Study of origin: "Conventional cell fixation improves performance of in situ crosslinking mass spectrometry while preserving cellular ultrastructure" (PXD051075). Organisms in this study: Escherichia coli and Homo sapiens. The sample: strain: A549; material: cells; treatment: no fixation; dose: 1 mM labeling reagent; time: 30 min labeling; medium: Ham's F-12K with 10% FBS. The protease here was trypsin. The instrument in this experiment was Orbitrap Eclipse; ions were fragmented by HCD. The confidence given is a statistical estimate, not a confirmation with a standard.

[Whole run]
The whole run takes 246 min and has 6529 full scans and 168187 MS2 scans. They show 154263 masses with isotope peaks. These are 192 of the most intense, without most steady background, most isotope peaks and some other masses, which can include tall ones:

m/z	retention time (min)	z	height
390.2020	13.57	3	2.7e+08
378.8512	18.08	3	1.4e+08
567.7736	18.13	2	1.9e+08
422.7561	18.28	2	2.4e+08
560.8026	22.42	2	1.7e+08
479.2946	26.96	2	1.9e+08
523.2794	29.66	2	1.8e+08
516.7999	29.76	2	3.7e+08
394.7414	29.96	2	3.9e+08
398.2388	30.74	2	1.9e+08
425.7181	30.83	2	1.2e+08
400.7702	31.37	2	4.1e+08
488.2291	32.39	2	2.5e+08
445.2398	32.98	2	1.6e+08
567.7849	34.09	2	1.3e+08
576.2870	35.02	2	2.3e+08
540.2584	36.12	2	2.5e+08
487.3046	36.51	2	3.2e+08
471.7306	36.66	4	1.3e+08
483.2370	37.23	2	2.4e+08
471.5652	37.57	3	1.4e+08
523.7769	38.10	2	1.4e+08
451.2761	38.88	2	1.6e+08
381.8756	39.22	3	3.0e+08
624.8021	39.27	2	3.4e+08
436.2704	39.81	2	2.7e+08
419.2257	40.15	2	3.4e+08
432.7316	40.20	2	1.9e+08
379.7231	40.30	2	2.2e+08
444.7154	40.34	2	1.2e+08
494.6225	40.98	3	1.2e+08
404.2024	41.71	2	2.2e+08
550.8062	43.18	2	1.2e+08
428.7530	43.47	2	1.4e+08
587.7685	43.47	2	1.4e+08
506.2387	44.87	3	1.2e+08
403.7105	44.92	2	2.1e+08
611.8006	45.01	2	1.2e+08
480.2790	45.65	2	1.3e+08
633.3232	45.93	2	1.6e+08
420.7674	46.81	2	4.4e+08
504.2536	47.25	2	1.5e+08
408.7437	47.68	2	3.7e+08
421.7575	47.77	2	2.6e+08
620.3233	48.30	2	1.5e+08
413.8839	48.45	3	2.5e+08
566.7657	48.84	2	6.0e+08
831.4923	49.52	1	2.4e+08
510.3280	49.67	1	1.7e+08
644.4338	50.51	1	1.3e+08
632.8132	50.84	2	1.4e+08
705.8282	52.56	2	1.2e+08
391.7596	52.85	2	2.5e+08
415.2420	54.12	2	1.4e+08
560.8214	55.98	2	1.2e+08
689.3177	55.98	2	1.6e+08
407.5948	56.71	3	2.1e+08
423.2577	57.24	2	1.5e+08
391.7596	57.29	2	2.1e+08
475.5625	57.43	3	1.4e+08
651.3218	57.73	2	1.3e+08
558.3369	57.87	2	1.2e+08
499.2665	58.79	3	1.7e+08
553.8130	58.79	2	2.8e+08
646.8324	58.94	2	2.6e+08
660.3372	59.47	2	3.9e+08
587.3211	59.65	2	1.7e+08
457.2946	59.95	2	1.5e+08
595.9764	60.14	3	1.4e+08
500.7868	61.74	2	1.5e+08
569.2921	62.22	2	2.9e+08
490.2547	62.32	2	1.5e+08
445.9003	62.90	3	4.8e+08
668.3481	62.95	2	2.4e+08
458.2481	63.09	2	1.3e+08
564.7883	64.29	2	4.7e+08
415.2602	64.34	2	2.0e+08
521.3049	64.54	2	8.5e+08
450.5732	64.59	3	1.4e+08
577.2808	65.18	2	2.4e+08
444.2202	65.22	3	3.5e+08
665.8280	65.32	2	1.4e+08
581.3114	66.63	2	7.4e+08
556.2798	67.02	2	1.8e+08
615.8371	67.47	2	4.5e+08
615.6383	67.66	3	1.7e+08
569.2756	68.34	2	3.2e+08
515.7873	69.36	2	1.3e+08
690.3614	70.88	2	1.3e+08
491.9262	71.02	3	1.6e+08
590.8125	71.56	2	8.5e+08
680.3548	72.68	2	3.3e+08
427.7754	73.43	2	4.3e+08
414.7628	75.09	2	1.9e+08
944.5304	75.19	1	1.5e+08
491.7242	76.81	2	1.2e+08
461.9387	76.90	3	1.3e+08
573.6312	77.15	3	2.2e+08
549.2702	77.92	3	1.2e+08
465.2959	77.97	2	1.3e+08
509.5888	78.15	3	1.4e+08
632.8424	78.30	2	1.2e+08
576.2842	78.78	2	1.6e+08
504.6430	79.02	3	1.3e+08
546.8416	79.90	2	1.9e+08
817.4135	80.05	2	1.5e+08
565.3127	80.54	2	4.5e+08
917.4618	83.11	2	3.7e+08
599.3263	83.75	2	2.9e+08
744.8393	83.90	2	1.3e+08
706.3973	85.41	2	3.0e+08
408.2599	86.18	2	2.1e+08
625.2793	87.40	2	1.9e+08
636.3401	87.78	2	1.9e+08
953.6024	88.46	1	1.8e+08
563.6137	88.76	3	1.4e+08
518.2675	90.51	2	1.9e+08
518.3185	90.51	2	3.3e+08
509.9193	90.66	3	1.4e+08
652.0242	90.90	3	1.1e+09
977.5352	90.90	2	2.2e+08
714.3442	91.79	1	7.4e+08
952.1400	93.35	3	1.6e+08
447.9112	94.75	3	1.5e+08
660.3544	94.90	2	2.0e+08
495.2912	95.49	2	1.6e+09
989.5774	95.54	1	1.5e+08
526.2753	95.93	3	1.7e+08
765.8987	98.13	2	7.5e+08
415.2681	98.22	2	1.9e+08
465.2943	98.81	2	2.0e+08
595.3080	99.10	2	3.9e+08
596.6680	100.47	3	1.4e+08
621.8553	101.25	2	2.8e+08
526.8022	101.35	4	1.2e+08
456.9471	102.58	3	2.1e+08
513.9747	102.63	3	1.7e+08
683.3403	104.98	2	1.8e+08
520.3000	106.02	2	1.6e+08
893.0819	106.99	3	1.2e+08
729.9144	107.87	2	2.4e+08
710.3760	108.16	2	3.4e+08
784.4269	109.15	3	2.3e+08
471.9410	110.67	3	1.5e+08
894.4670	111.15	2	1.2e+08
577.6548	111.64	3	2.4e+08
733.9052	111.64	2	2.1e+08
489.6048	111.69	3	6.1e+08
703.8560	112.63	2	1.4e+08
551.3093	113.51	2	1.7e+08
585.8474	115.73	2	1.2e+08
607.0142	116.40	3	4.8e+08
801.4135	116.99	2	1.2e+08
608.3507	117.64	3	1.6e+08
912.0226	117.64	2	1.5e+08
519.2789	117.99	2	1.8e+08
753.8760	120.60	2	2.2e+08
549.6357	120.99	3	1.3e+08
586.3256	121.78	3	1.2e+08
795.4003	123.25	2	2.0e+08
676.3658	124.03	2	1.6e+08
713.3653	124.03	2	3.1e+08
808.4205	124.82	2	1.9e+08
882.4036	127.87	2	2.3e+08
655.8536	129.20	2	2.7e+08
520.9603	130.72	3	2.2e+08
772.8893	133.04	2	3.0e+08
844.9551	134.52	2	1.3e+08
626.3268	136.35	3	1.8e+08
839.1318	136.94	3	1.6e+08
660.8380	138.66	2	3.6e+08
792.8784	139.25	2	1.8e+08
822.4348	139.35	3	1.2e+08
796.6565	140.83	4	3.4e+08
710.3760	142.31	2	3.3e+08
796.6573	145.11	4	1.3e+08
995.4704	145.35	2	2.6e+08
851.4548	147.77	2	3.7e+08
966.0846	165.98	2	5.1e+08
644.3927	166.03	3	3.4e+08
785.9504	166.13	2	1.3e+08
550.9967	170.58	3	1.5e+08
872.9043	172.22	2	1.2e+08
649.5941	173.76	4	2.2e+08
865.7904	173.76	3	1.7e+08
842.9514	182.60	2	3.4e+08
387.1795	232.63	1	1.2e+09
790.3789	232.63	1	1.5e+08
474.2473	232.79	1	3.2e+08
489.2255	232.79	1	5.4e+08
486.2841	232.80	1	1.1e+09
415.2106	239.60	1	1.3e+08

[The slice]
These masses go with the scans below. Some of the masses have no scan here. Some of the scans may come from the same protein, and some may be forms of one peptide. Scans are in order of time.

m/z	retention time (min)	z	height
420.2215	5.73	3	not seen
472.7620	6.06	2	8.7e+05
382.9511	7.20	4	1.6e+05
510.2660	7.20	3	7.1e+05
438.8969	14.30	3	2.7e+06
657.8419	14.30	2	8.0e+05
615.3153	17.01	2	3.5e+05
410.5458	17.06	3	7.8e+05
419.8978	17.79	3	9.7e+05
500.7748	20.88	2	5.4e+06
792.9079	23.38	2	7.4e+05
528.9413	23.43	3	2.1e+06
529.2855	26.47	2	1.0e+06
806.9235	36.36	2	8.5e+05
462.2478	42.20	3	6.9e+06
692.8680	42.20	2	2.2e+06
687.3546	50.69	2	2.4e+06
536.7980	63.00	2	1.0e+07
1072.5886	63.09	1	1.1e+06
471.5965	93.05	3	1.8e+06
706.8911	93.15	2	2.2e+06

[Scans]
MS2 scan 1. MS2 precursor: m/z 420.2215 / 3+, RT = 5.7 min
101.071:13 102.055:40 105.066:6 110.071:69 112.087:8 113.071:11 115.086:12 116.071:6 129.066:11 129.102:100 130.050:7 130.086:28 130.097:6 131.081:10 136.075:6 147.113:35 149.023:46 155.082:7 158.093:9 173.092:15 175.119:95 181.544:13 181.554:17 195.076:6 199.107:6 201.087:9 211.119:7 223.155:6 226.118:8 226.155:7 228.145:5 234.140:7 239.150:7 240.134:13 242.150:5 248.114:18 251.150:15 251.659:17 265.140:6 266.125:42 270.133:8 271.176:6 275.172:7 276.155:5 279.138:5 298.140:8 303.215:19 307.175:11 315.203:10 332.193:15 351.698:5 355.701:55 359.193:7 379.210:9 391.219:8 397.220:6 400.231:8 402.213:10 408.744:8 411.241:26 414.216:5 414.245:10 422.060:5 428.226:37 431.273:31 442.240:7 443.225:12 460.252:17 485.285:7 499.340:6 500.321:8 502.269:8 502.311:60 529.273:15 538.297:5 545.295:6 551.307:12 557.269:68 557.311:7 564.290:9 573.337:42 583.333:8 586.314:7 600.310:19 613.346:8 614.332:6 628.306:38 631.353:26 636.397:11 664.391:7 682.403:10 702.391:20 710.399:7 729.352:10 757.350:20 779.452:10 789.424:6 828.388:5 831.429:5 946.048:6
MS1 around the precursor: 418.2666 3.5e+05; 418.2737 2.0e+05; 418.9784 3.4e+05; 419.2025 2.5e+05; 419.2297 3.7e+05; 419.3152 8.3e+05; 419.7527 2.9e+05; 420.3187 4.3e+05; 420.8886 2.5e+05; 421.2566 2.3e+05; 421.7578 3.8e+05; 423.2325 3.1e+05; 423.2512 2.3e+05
Peptide: ARAEEAEAQKR (0.99)
Labelled peaks: {"y1": 175.119, "y2": 303.215, "y3": 431.273, "y4": 502.311, "y4 2+": 251.659, "y5": 631.353, "y6": 702.391, "y6 2+": 351.698, "y7": 831.429, "b2": 228.145, "b4": 428.226, "b5": 557.269, "b5 2+": 279.138, "b6": 628.306, "b7": 757.350, "b8": 828.388, "y1-NH3": 158.093, "y3-NH3": 414.245, "y4-NH3": 485.285, "y5-H2O": 613.346, "y5-NH3": 614.332, "y5-H2O 2+": 307.175, "b2-NH3": 211.119, "b5-H2O 2+": 270.133, "a4": 400.231, "a5": 529.273, "a6": 600.310, "a7": 729.352, "precursor-H2O 3+": 414.216, "Imm-Q": 101.071, "Imm-E": 102.055, "Imm-R-NH3": 112.087}

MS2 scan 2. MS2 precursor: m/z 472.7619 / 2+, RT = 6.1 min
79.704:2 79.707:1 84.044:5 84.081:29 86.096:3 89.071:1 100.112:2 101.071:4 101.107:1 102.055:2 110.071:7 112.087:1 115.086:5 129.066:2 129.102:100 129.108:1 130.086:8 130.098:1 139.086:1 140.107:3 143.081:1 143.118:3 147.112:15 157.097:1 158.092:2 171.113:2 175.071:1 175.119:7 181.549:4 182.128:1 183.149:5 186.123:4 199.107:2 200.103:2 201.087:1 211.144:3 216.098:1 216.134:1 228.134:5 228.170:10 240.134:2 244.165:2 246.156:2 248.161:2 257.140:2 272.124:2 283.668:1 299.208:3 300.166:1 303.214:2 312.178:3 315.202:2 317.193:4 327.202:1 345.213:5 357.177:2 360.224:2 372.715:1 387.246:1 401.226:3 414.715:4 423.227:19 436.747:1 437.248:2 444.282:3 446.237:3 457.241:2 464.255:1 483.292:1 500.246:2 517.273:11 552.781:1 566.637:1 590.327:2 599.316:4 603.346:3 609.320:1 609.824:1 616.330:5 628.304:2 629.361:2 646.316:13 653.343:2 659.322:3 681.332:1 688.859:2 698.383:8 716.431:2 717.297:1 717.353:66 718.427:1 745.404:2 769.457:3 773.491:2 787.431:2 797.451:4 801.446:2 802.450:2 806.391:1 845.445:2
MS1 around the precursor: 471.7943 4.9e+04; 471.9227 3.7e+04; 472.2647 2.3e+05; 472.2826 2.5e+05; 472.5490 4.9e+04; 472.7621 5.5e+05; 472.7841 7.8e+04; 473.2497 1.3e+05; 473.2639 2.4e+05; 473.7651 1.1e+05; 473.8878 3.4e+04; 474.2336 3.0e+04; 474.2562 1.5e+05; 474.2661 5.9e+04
Peptide: VKAEAEAAR (0.99)
Labelled peaks: {"y1": 175.119, "y2": 246.156, "y3": 317.193, "y4": 446.237, "y5": 517.273, "y6": 646.316, "y7": 717.353, "y8": 845.445, "y8 2+": 423.227, "b2": 228.170, "b3": 299.208, "y1-NH3": 158.092, "y3-NH3": 300.166, "y5-NH3": 500.246, "y6-H2O": 628.304, "y8-NH3 2+": 414.715, "b2-NH3": 211.144, "int(AEA)": 272.124, "Imm-E-H2O": 84.044, "Imm-K-NH3": 84.081, "Imm-K": 101.107, "Imm-E": 102.055, "Imm-R-NH3": 112.087}

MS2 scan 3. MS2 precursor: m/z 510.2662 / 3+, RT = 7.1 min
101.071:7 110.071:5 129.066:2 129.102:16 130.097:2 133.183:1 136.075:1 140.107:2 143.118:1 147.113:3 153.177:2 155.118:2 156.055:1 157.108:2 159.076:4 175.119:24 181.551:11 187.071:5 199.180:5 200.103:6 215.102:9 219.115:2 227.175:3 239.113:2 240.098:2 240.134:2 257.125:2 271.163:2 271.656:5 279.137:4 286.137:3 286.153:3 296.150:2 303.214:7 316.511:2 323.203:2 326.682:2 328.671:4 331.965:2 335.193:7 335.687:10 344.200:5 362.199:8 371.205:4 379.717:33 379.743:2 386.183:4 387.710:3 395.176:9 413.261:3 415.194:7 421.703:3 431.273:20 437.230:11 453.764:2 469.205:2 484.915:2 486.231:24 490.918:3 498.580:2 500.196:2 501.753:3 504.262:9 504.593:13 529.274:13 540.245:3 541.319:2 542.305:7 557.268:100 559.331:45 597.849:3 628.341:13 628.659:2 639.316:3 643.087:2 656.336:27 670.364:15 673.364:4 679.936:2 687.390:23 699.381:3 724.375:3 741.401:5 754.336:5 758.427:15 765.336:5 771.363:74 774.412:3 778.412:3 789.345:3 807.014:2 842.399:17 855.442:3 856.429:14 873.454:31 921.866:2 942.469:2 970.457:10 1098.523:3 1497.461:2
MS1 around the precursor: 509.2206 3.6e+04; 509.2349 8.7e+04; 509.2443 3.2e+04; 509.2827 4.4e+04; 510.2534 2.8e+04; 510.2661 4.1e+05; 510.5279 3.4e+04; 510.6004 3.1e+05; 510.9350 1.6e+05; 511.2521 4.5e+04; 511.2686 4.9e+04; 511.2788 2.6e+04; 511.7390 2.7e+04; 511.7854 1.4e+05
Peptide: REEAAVDAQQQKR (0.99)
Labelled peaks: {"y1": 175.119, "y2": 303.214, "y3": 431.273, "y4": 559.331, "y5": 687.390, "y5 2+": 344.200, "y6": 758.427, "y6 2+": 379.717, "y7": 873.454, "y7 2+": 437.230, "b2": 286.153, "b3": 415.194, "b4": 486.231, "b5": 557.268, "b5 2+": 279.137, "b6": 656.336, "b6 2+": 328.671, "b7": 771.363, "b7 2+": 386.183, "b8": 842.399, "b8 2+": 421.703, "b9": 970.457, "b10": 1098.523, "y1-H2O": 157.108, "y3-H2O": 413.261, "y4-H2O": 541.319, "y4-NH3": 542.305, "y4-NH3 2+": 271.656, "y5-NH3": 670.364, "y5-NH3 2+": 335.687, "y6-NH3": 741.401, "y6-NH3 2+": 371.205, "y7-H2O": 855.442, "y7-NH3": 856.429, "b4-NH3": 469.205, "b5-NH3": 540.245, "b6-NH3": 639.316, "b7-NH3": 754.336, "a5": 529.274, "a6": 628.341, "a9": 942.469, "precursor-H2O 3+": 504.262, "precursor-NH3 3+": 504.593, "int(DA-CO)": 159.076, "int(DA)": 187.071, "int(AQ)": 200.103, "int(VD)": 215.102, "int(QQ)": 257.125, "int(AVD)": 286.137, "Imm-Q": 101.071}

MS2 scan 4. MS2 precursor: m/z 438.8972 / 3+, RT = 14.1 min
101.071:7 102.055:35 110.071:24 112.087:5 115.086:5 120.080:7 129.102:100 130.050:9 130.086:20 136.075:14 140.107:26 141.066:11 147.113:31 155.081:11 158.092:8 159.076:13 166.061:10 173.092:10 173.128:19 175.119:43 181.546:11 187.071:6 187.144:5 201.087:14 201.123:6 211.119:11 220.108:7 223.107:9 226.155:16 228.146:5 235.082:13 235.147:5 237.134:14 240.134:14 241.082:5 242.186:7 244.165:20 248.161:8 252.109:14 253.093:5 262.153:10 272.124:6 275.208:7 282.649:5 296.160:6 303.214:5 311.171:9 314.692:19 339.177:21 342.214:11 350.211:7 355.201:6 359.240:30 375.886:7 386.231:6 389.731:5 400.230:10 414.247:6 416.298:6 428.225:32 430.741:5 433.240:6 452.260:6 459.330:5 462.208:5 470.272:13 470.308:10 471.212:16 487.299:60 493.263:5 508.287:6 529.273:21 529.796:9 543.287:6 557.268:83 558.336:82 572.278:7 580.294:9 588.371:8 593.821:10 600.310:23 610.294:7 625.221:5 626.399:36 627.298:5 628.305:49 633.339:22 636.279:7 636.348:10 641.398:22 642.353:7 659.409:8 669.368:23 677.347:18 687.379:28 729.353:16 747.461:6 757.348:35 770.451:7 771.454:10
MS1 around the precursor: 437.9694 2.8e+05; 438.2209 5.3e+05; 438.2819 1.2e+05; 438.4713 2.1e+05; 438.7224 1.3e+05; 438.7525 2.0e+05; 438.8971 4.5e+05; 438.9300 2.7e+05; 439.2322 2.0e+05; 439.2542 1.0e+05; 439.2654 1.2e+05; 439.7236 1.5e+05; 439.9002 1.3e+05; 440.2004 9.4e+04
Against scan 1, the neutral mass is about 56.03 Da heavier. The peaks in common include scan 1's b2, b4, b5, b6, b7 and y1. Shifted by that mass: that scan's y2 to 359.240, y3 to 487.299, y4 to 558.336, y5 to 687.379.
Peptide: ARAEEAEAQK[Propionyl]R (0.90)
Labelled peaks: {"y1": 175.119, "y2": 359.240, "y3": 487.299, "y4": 558.336, "y5": 687.379, "b2": 228.146, "b4": 428.225, "b5": 557.268, "b6": 628.305, "b7": 757.348, "y1-NH3": 158.092, "y2-NH3": 342.214, "y3-NH3": 470.272, "y5-H2O": 669.368, "b2-NH3": 211.119, "b6-H2O": 610.294, "a4": 400.230, "a5": 529.273, "a6": 600.310, "a7": 729.353, "int(AEA)": 272.124, "Imm-Q": 101.071, "Imm-E": 102.055, "Imm-R-NH3": 112.087}

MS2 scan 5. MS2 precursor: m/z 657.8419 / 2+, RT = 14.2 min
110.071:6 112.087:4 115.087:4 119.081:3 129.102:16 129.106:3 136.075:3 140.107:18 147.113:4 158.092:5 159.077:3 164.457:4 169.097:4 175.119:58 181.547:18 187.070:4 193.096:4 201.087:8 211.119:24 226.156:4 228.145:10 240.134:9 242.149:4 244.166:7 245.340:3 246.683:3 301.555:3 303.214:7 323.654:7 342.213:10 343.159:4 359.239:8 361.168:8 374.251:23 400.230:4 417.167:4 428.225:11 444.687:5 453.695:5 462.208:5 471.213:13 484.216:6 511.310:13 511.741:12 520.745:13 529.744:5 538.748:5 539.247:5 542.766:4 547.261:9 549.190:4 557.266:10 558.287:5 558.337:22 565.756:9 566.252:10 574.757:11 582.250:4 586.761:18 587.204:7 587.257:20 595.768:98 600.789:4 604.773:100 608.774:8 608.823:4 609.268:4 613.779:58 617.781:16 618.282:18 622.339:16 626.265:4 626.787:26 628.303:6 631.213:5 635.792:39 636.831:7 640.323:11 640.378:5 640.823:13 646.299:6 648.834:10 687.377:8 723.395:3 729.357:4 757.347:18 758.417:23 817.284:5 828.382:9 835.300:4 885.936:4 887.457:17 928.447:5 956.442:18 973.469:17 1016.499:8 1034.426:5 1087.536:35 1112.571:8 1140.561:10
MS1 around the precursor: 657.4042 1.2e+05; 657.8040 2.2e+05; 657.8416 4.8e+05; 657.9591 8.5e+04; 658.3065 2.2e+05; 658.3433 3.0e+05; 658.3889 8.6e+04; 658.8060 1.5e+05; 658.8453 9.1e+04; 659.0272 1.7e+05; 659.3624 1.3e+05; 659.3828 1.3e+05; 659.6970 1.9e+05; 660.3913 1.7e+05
The same neutral mass as scan 4, in a different charge state and at about the same time. The peaks in common include scan 4's b4, b5, b6, b7, y1, y2, y4 and y5.
Peptide: ARAEEAEAQK[Propionyl]R (0.90)
Labelled peaks: {"y1": 175.119, "y2": 359.239, "y4": 558.337, "y5": 687.377, "y6": 758.417, "y7": 887.457, "y8": 1016.499, "y9": 1087.536, "b2": 228.145, "b4": 428.225, "b5": 557.266, "b6": 628.303, "b7": 757.347, "b8": 828.382, "b9": 956.442, "b10": 1140.561, "y1-NH3": 158.092, "y2-NH3": 342.213, "b2-NH3": 211.119, "a4": 400.230, "a9": 928.447, "a10": 1112.571, "precursor-H2O 2+": 648.834, "Imm-R-NH3": 112.087}

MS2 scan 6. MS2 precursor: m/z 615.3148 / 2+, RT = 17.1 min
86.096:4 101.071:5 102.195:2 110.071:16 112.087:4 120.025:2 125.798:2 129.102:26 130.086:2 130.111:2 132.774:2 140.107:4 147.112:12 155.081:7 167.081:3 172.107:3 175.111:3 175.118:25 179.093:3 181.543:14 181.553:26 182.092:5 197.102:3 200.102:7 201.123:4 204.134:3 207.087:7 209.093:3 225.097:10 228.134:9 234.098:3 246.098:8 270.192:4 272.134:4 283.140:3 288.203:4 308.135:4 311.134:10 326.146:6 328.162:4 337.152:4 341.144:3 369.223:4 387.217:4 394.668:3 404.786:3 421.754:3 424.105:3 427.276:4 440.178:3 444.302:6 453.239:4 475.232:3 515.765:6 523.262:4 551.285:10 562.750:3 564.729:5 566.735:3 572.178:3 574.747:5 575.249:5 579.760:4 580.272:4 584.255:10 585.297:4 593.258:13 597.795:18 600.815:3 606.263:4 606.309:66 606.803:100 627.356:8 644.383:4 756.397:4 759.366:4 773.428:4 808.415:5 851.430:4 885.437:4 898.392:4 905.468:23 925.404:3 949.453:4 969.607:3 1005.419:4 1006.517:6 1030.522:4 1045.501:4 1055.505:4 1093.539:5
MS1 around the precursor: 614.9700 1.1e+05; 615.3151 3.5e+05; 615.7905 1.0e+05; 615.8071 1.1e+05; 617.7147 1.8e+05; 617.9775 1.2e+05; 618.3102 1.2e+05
Peptide: QAQEEAERLR (0.99)
Labelled peaks: {"y1": 175.118, "y2": 288.203, "y3": 444.302, "y5": 644.383, "y6": 773.428, "y6 2+": 387.217, "y8": 1030.522, "y8 2+": 515.765, "y9 2+": 551.285, "b2": 200.102, "b3": 328.162, "b9": 1055.505, "y2-H2O": 270.192, "y3-NH3": 427.276, "y5-NH3": 627.356, "y6-NH3": 756.397, "y7-NH3": 885.437, "b2-H2O": 182.092, "b3-NH3": 311.134, "b4-NH3": 440.178, "b8-NH3": 925.404, "a1": 101.071, "a2": 172.107, "precursor-H2O 2+": 606.309, "precursor-NH3 2+": 606.803, "Imm-L/I": 86.096, "Imm-R-NH3": 112.087}

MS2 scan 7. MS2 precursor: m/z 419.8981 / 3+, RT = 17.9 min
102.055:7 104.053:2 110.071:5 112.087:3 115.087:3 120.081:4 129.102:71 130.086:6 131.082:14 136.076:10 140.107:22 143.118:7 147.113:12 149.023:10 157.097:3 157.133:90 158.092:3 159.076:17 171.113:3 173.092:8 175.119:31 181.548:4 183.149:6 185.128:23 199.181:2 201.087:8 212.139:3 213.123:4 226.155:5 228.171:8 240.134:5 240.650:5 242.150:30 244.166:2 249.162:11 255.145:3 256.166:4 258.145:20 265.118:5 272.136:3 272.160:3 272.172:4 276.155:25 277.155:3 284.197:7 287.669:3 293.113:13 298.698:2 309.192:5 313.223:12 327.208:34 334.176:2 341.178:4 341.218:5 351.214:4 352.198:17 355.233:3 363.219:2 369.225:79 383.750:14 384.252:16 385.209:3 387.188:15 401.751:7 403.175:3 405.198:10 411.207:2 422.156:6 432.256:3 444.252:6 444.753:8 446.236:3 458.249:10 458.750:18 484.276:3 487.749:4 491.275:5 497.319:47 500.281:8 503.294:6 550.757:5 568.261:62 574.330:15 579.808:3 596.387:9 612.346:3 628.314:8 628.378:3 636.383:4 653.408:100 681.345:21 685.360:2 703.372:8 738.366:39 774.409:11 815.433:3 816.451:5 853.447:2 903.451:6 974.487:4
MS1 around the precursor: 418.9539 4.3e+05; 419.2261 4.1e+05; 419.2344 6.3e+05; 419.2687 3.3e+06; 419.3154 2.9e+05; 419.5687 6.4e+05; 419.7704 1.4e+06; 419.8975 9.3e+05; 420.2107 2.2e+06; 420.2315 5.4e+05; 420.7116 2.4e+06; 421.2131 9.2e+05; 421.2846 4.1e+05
Peptide: VK[Propionyl]AEAEAAREK (0.90)
Labelled peaks: {"y1": 147.113, "y2": 276.155, "y3": 432.256, "y4": 503.294, "y5": 574.330, "y5 2+": 287.669, "y6": 703.372, "y7": 774.409, "y8": 903.451, "y9": 974.487, "y9 2+": 487.749, "y10 2+": 579.808, "b2": 284.197, "b3": 355.233, "b4": 484.276, "y1-H2O": 129.102, "y1-NH3": 130.086, "y2-H2O": 258.145, "y6-H2O": 685.360, "b7-NH3": 738.366, "Imm-E": 102.055, "Imm-R-NH3": 112.087}

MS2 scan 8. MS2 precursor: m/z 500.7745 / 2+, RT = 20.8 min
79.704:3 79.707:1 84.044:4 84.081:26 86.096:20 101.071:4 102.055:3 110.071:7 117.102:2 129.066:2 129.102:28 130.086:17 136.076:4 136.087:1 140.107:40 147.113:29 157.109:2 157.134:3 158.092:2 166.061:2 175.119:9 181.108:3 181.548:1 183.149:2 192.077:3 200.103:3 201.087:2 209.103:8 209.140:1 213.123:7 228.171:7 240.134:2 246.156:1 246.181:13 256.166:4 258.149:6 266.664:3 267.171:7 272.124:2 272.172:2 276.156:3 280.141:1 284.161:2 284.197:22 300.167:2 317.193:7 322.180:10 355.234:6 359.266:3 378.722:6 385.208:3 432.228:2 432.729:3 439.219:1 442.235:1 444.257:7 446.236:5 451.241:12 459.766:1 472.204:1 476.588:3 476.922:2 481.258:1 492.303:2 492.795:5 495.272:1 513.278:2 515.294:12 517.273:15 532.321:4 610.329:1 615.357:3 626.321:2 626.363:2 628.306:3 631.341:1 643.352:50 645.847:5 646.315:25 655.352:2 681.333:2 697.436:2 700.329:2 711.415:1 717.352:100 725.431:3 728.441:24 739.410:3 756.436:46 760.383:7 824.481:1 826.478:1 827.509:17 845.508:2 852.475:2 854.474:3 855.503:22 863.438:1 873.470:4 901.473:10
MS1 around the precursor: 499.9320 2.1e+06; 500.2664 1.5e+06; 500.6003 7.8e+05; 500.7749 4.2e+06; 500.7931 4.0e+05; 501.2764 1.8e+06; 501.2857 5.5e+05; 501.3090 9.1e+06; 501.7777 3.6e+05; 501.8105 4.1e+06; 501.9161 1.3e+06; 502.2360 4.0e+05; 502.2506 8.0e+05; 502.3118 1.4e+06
Compared with scan 2, this peptide measures about 56.03 Da heavier. The peaks in common include scan 2's y1, y2, y3, y4, y5, y6 and y7. Moved by the same mass, divided by the ion's charge: scan 2's b2 to 284.197, b3 to 355.234, y8 to 901.473, y8 2+ to 451.241.
Peptide: VK[Propionyl]AEAEAAR (0.90)
Labelled peaks: {"y1": 175.119, "y2": 246.156, "y3": 317.193, "y4": 446.236, "y5": 517.273, "y6": 646.315, "y7": 717.352, "y8": 901.473, "y8 2+": 451.241, "b2": 284.197, "b3": 355.234, "y1-H2O": 157.109, "y1-NH3": 158.092, "y3-NH3": 300.167, "y6-H2O": 628.306, "y7-NH3": 700.329, "y8-H2O 2+": 442.235, "b2-NH3": 267.171, "int(AEA)": 272.124, "int(K[Propionyl]AE)": 385.208, "Imm-E-H2O": 84.044, "Imm-E": 102.055}

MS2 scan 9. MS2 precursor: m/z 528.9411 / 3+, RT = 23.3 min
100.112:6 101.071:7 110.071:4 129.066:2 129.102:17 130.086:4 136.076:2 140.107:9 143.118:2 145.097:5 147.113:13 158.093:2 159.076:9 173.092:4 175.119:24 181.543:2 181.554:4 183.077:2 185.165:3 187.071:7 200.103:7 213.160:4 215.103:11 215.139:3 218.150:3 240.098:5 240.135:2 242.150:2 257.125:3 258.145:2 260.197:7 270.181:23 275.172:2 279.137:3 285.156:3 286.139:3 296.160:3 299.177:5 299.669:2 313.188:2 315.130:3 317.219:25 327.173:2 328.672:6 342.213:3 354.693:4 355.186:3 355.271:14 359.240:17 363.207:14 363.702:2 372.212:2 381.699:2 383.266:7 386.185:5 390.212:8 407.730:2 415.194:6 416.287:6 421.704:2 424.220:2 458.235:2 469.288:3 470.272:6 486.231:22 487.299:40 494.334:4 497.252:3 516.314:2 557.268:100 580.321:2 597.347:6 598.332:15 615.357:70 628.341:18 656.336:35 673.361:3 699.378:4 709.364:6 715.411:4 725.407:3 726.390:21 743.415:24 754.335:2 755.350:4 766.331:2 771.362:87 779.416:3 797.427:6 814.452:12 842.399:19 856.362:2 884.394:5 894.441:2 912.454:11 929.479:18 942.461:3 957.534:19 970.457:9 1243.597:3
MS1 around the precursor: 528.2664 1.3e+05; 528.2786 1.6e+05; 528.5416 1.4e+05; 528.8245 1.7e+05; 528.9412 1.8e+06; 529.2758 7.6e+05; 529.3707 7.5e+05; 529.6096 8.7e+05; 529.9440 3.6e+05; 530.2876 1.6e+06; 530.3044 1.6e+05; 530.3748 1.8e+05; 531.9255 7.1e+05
Relative to scan 3, this peptide measures about 56.02 Da heavier. Shared peaks include that scan's b6, b6 2+, b7, b7 2+, b8, b8 2+, b9 and y1. Moved by the same mass, divided by the ion's charge: that scan's y2 to 359.240, y3 to 487.299, y4 to 615.357, y5 to 743.415, y5 2+ to 372.212.
Peptide: REEAAVDAQQQK[Propionyl]R (0.90)
Labelled peaks: {"y1": 175.119, "y2": 359.240, "y3": 487.299, "y4": 615.357, "y5": 743.415, "y5 2+": 372.212, "y6": 814.452, "y6 2+": 407.730, "y7": 929.479, "b3": 415.194, "b4": 486.231, "b5": 557.268, "b5 2+": 279.137, "b6": 656.336, "b6 2+": 328.672, "b7": 771.362, "b7 2+": 386.185, "b8": 842.399, "b8 2+": 421.704, "b9": 970.457, "y1-NH3": 158.093, "y2-NH3": 342.213, "y3-H2O": 469.288, "y3-NH3": 470.272, "y4-H2O": 597.347, "y4-NH3": 598.332, "y4-NH3 2+": 299.669, "y5-NH3": 726.390, "y5-NH3 2+": 363.702, "y6-NH3": 797.427, "y7-NH3": 912.454, "b7-NH3": 754.335, "a4": 458.235, "a6": 628.341, "a9": 942.461, "int(DA-CO)": 159.076, "int(DA)": 187.071, "int(AQ)": 200.103, "int(VD)": 215.103, "int(AAV)": 242.150, "int(QQ)": 257.125, "int(AVD)": 286.139, "int(QK[Propionyl])": 313.188, "int(DAQ)": 315.130, "Imm-Q": 101.071}

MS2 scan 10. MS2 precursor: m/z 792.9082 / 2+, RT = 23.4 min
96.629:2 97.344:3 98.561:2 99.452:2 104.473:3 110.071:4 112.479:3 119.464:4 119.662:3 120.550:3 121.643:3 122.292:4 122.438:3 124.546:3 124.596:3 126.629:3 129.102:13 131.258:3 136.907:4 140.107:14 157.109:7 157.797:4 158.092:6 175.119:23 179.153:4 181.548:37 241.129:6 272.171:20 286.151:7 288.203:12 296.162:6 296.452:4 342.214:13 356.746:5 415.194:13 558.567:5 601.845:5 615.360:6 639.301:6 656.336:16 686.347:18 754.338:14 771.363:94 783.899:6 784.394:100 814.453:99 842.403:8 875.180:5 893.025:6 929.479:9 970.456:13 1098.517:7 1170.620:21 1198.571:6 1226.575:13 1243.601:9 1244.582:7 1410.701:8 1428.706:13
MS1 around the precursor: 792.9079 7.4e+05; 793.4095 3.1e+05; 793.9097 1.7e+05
The same neutral mass as scan 9, in a different charge state and at about the same time. The peaks in common include that scan's b6, b7, b8, b9, y1, y4, y6 and y7.
Peptide: REEAAVDAQQQK[Propionyl]R (0.90)
Labelled peaks: {"y1": 175.119, "y4": 615.360, "y6": 814.453, "y7": 929.479, "y10": 1170.620, "y12": 1428.706, "b2": 286.151, "b3": 415.194, "b6": 656.336, "b7": 771.363, "b8": 842.403, "b9": 970.456, "b10": 1098.517, "b11": 1226.575, "b12": 1410.701, "y1-H2O": 157.109, "y1-NH3": 158.092, "y2-NH3": 342.214, "b7-NH3": 754.338, "precursor-H2O 2+": 783.899, "precursor-NH3 2+": 784.394}

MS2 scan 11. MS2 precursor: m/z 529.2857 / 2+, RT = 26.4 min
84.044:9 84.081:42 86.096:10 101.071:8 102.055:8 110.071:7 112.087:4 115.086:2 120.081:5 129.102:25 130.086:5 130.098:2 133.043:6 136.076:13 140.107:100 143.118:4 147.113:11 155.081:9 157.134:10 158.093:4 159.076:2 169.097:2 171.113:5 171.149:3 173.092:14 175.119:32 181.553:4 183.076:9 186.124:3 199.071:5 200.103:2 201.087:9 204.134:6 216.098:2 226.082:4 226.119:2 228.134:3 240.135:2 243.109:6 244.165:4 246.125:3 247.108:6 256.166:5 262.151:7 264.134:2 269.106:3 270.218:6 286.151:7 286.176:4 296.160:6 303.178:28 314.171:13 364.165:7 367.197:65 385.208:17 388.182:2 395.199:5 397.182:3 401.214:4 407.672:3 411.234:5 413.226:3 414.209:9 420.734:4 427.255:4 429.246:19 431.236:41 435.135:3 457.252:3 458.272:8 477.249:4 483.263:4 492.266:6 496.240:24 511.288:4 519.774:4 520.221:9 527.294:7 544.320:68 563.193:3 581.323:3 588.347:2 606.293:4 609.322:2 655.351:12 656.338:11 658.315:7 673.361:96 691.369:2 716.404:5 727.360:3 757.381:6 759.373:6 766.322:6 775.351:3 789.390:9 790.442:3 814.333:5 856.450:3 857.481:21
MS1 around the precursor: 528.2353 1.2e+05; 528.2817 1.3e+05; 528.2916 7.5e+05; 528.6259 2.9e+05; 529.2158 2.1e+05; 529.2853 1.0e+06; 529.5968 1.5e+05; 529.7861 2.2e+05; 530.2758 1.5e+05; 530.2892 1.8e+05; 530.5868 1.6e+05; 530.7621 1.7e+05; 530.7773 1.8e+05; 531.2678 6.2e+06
Peptide: EAK[Propionyl]ELQQR (0.90)
Labelled peaks: {"y1": 175.119, "y2": 303.178, "y3": 431.236, "y4": 544.320, "y5": 673.361, "y6": 857.481, "y6 2+": 429.246, "b2": 201.087, "b3": 385.208, "b5 2+": 314.171, "y1-NH3": 158.093, "y2-NH3": 286.151, "y3-H2O": 413.226, "y3-NH3": 414.209, "y4-NH3": 527.294, "y5-H2O": 655.351, "y5-NH3": 656.338, "y6-NH3 2+": 420.734, "b2-H2O": 183.076, "b3-H2O": 367.197, "b4-H2O": 496.240, "b5-H2O": 609.322, "a1": 102.055, "a2": 173.092, "int(AK[Propionyl])": 256.166, "int(K[Propionyl]EL)": 427.255, "Imm-E-H2O": 84.044, "Imm-L/I": 86.096, "Imm-Q": 101.071, "Imm-R-NH3": 112.087}

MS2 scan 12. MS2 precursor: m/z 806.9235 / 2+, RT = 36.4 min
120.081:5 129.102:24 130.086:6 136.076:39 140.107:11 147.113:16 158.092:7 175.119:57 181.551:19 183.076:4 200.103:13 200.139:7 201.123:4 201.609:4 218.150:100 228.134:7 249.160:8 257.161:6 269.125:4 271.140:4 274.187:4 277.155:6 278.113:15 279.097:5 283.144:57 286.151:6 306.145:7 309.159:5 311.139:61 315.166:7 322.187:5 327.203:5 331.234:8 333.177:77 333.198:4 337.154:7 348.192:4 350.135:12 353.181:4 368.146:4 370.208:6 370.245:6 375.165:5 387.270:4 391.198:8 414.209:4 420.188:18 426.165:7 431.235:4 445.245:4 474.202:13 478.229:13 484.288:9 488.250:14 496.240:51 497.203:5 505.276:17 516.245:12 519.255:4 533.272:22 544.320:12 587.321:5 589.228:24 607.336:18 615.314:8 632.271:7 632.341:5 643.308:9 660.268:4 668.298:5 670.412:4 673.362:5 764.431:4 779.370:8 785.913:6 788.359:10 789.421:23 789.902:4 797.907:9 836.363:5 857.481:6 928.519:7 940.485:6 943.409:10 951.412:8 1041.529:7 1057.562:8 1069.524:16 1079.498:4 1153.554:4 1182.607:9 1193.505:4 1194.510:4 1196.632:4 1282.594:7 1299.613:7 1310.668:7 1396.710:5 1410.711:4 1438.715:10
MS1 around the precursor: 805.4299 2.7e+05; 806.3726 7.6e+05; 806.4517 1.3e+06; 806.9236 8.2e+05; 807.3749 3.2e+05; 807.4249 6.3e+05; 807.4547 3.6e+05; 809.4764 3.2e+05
Against scan 11, the neutral mass is about 555.28 Da heavier. The peaks in common include scan 11's y1, y3, y4, y5 and y6. Moved by the same mass: that scan's b3 to 940.485 (b8 here).
Peptide: AQAEREAK[Propionyl]ELQQR (0.90)
Labelled peaks: {"y1": 175.119, "y3": 431.235, "y4": 544.320, "y5": 673.362, "y6": 857.481, "y7": 928.519, "y8": 1057.562, "y9 2+": 607.336, "b2": 200.103, "b3": 271.140, "b8": 940.485, "b9": 1069.524, "b10": 1182.607, "b11": 1310.668, "b12": 1438.715, "y1-NH3": 158.092, "y2-NH3": 286.151, "y3-NH3": 414.209, "y9-NH3": 1196.632, "y11-NH3": 1396.710, "b2-NH3": 183.076, "b6-NH3": 668.298, "a9": 1041.529}

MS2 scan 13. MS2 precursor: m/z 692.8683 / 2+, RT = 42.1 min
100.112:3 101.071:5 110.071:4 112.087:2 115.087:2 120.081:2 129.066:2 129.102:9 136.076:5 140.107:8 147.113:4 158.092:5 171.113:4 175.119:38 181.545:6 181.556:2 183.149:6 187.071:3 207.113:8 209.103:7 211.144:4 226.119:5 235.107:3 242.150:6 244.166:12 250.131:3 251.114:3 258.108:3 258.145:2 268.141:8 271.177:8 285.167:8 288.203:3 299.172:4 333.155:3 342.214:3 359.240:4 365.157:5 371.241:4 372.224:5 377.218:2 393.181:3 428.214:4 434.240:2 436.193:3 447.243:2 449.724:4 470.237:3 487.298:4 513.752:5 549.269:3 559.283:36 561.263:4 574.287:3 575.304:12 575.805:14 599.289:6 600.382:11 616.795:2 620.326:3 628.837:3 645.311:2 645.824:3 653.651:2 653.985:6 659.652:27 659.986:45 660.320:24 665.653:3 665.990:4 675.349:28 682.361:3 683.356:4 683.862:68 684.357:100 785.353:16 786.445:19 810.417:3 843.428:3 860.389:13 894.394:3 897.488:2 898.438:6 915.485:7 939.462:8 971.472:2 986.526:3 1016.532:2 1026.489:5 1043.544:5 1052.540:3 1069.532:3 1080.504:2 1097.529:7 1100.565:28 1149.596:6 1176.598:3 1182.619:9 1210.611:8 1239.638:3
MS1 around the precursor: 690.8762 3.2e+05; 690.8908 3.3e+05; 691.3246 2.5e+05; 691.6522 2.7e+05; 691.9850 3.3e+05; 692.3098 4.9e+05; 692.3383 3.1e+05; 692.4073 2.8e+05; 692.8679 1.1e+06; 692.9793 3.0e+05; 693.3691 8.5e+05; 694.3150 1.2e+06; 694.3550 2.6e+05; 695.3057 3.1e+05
Peptide: QRGGAEGELQALR (0.99)
Labelled peaks: {"y1": 175.119, "y2": 288.203, "y3": 359.240, "y4": 487.298, "y5": 600.382, "y7": 786.445, "y8": 915.485, "y9": 986.526, "y10": 1043.544, "y11": 1100.565, "y12 2+": 628.837, "b2": 285.167, "b6": 599.289, "b8": 785.353, "b8 2+": 393.181, "b9": 898.438, "b9 2+": 449.724, "b10": 1026.489, "b10 2+": 513.752, "b11": 1097.529, "b11 2+": 549.269, "b12": 1210.611, "y1-NH3": 158.092, "y2-NH3": 271.177, "y3-NH3": 342.214, "y12-NH3": 1239.638, "y12-NH3 2+": 620.326, "b2-NH3": 268.141, "b11-NH3": 1080.504, "a1": 101.071, "a11": 1069.532, "a12": 1182.619, "precursor-H2O 2+": 683.862, "precursor-NH3 2+": 684.357, "int(GA)": 129.066, "int(EG)": 187.071, "int(LQ)": 242.150, "int(GAE)": 258.108, "int(GELQ)": 428.214, "Imm-R-NH3": 112.087}

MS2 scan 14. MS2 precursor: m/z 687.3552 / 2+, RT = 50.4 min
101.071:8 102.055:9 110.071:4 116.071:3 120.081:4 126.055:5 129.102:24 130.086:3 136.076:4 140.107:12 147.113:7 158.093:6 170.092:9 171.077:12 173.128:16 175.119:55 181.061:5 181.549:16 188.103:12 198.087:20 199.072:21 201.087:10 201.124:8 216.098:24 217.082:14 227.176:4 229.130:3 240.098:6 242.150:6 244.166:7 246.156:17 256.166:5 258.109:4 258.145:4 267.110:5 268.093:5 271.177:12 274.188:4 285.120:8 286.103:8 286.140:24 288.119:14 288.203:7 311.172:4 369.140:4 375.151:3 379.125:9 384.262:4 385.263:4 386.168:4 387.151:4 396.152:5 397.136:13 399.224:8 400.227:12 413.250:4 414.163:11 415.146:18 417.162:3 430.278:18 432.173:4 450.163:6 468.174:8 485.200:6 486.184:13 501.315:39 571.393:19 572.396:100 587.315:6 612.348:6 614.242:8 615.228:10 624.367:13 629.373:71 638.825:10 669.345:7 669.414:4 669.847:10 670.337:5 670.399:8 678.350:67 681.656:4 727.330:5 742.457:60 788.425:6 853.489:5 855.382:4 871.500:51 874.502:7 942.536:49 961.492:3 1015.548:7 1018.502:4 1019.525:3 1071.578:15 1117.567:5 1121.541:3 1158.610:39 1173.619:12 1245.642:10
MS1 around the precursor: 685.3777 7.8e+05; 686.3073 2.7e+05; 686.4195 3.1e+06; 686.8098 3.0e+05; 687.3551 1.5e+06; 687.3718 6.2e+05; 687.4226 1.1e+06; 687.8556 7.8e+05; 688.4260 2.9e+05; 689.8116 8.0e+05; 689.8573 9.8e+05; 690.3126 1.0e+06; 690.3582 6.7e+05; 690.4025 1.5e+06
Peptide: QSSEAEIQAK[Propionyl]AR (0.90)
Labelled peaks: {"y1": 175.119, "y2": 246.156, "y3": 430.278, "y4": 501.315, "y5": 629.373, "y6": 742.457, "y7": 871.500, "y8": 942.536, "y9": 1071.578, "y10": 1158.610, "y11": 1245.642, "b2": 216.098, "b4": 432.173, "y1-NH3": 158.093, "y2-NH3": 229.130, "y3-NH3": 413.250, "y5-NH3": 612.348, "y7-H2O": 853.489, "b2-H2O": 198.087, "b2-NH3": 199.072, "b3-H2O": 285.120, "b3-NH3": 286.103, "b4-H2O": 414.163, "b4-NH3": 415.146, "b5-H2O": 485.200, "b5-NH3": 486.184, "b6-H2O": 614.242, "b6-NH3": 615.228, "b7-H2O": 727.330, "b8-H2O": 855.382, "a1": 101.071, "a2": 188.103, "precursor-H2O 2+": 678.350, "int(EA)": 201.087, "int(SE)": 217.082, "int(IQ)": 242.150, "int(AK[Propionyl])": 256.166, "int(SEA)": 288.119, "int(SSEA)": 375.151, "int(SEAE)": 417.162, "Imm-E": 102.055}

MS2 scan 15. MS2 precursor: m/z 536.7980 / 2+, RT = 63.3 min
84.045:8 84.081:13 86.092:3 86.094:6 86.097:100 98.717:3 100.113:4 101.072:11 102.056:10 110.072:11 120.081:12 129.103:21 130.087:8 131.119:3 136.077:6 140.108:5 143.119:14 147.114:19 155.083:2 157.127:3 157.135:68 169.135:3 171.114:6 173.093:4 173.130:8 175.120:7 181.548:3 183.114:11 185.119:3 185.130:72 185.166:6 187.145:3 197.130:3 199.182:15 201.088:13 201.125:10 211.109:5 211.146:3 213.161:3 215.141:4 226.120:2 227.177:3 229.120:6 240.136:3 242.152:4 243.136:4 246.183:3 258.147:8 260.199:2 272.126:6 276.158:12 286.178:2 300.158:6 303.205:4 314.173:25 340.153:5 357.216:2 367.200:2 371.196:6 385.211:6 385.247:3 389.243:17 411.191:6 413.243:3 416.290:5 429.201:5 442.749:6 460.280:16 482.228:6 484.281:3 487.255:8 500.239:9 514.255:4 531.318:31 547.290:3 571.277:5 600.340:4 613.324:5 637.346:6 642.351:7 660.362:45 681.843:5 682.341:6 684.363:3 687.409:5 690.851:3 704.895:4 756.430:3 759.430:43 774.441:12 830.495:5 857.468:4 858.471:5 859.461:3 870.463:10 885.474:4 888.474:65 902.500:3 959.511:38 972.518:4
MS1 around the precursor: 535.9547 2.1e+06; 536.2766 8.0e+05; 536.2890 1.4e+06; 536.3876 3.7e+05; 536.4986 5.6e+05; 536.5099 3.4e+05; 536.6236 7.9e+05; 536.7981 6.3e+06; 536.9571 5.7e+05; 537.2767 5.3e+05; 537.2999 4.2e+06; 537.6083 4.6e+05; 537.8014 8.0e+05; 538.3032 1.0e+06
Peptide: LAEVEAALEK (0.99)
Labelled peaks: {"y1": 147.114, "y2": 276.158, "y3": 389.243, "y4": 460.280, "y5": 531.318, "y6": 660.362, "y7": 759.430, "y8": 888.474, "y9": 959.511, "b2": 185.130, "b3": 314.173, "b4": 413.243, "b6": 613.324, "b7": 684.363, "y1-H2O": 129.103, "y1-NH3": 130.087, "y2-H2O": 258.147, "y6-H2O": 642.351, "y8-H2O": 870.463, "a2": 157.135, "a3": 286.178, "a4": 385.247, "int(AE-CO)": 173.093, "int(AE)": 201.088, "int(EV-CO)": 201.125, "int(EV-H2O)": 211.109, "int(LE-CO)": 215.141, "int(EV)": 229.120, "int(LE)": 243.136, "int(EAA)": 272.126, "int(AEV)": 300.158, "int(VEAA)": 371.196, "int(EAAL)": 385.211, "int(AEVE)": 429.201, "Imm-E-H2O": 84.045, "Imm-K-NH3": 84.081, "Imm-L/I": 86.097, "Imm-E": 102.056}

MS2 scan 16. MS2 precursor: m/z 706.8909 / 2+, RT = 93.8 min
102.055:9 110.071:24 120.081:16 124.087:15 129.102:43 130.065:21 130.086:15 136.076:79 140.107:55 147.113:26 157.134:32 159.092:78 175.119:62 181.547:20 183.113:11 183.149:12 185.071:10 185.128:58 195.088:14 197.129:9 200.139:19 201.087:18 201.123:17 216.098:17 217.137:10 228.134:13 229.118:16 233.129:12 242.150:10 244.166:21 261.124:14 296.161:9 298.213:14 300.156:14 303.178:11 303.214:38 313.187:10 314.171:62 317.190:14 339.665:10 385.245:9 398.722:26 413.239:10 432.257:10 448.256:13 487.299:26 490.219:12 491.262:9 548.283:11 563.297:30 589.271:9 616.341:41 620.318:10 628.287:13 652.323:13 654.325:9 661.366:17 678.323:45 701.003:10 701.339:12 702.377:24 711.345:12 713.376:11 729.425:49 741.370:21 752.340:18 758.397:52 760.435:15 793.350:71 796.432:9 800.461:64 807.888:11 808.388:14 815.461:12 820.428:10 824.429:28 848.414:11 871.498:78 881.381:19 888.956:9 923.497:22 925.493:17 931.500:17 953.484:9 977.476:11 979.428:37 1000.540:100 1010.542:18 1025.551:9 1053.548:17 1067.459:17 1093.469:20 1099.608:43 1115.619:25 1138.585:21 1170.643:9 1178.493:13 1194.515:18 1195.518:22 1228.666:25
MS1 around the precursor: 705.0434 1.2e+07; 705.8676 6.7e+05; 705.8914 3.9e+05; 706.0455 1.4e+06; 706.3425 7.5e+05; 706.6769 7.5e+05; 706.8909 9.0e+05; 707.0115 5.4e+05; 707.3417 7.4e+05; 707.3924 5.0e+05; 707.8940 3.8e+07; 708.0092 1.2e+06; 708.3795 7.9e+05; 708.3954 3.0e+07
Relative to scan 15, this peptide measures about 340.19 Da heavier. Shared peaks include that scan's b2, b3 and b4. Moved by the same mass: scan 15's y1 to 487.299 (y3 here), y2 to 616.341 (y4 here), y3 to 729.425 (y5 here), y4 to 800.461 (y6 here), y5 to 871.498 (y7 here).
Peptide: LAEVEAALEK[Propionyl]QR (0.90)
Labelled peaks: {"y1": 175.119, "y2": 303.178, "y3": 487.299, "y4": 616.341, "y5": 729.425, "y6": 800.461, "y7": 871.498, "y8": 1000.540, "y9": 1099.608, "b2": 185.128, "b3": 314.171, "b4": 413.239, "b3-H2O": 296.161, "a2": 157.134, "a4": 385.245, "int(AEV)": 300.156, "Imm-E": 102.055}

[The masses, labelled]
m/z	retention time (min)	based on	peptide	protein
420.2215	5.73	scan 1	ARAEEAEAQKR	PLEC
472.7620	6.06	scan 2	VKAEAEAAR	PLEC
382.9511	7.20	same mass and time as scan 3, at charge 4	REEAAVDAQQQKR	PLEC
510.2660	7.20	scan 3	REEAAVDAQQQKR	PLEC
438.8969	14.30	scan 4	ARAEEAEAQK[Propionyl]R	PLEC
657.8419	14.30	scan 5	ARAEEAEAQK[Propionyl]R	PLEC
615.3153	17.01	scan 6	QAQEEAERLR	PLEC
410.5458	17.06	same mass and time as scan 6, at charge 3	QAQEEAERLR	PLEC
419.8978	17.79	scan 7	VK[Propionyl]AEAEAAREK	PLEC
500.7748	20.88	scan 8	VK[Propionyl]AEAEAAR	PLEC
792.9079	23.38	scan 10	REEAAVDAQQQK[Propionyl]R	PLEC
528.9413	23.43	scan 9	REEAAVDAQQQK[Propionyl]R	PLEC
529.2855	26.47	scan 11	EAK[Propionyl]ELQQR	PLEC
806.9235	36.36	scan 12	AQAEREAK[Propionyl]ELQQR	PLEC
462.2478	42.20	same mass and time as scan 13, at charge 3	QRGGAEGELQALR	PLEC
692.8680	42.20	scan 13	QRGGAEGELQALR	PLEC
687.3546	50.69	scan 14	QSSEAEIQAK[Propionyl]AR	PLEC
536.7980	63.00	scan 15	LAEVEAALEK	PLEC
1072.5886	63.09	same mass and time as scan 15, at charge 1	LAEVEAALEK	PLEC
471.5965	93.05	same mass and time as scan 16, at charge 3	LAEVEAALEK[Propionyl]QR	PLEC
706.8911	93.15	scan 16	LAEVEAALEK[Propionyl]QR	PLEC

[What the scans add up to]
- Scans 1, 2, 3, 4, 5, 6, 7, 8, 9, 10, 11, 12, 13, 14, 15 and 16: 11 peptides of Plectin (PLEC, Q15149). These scans cover residues 1499-1510, 1521-1533, 1541-1553, 1564-1575, 1604-1637 and 1658-1668 of its 4684 residues.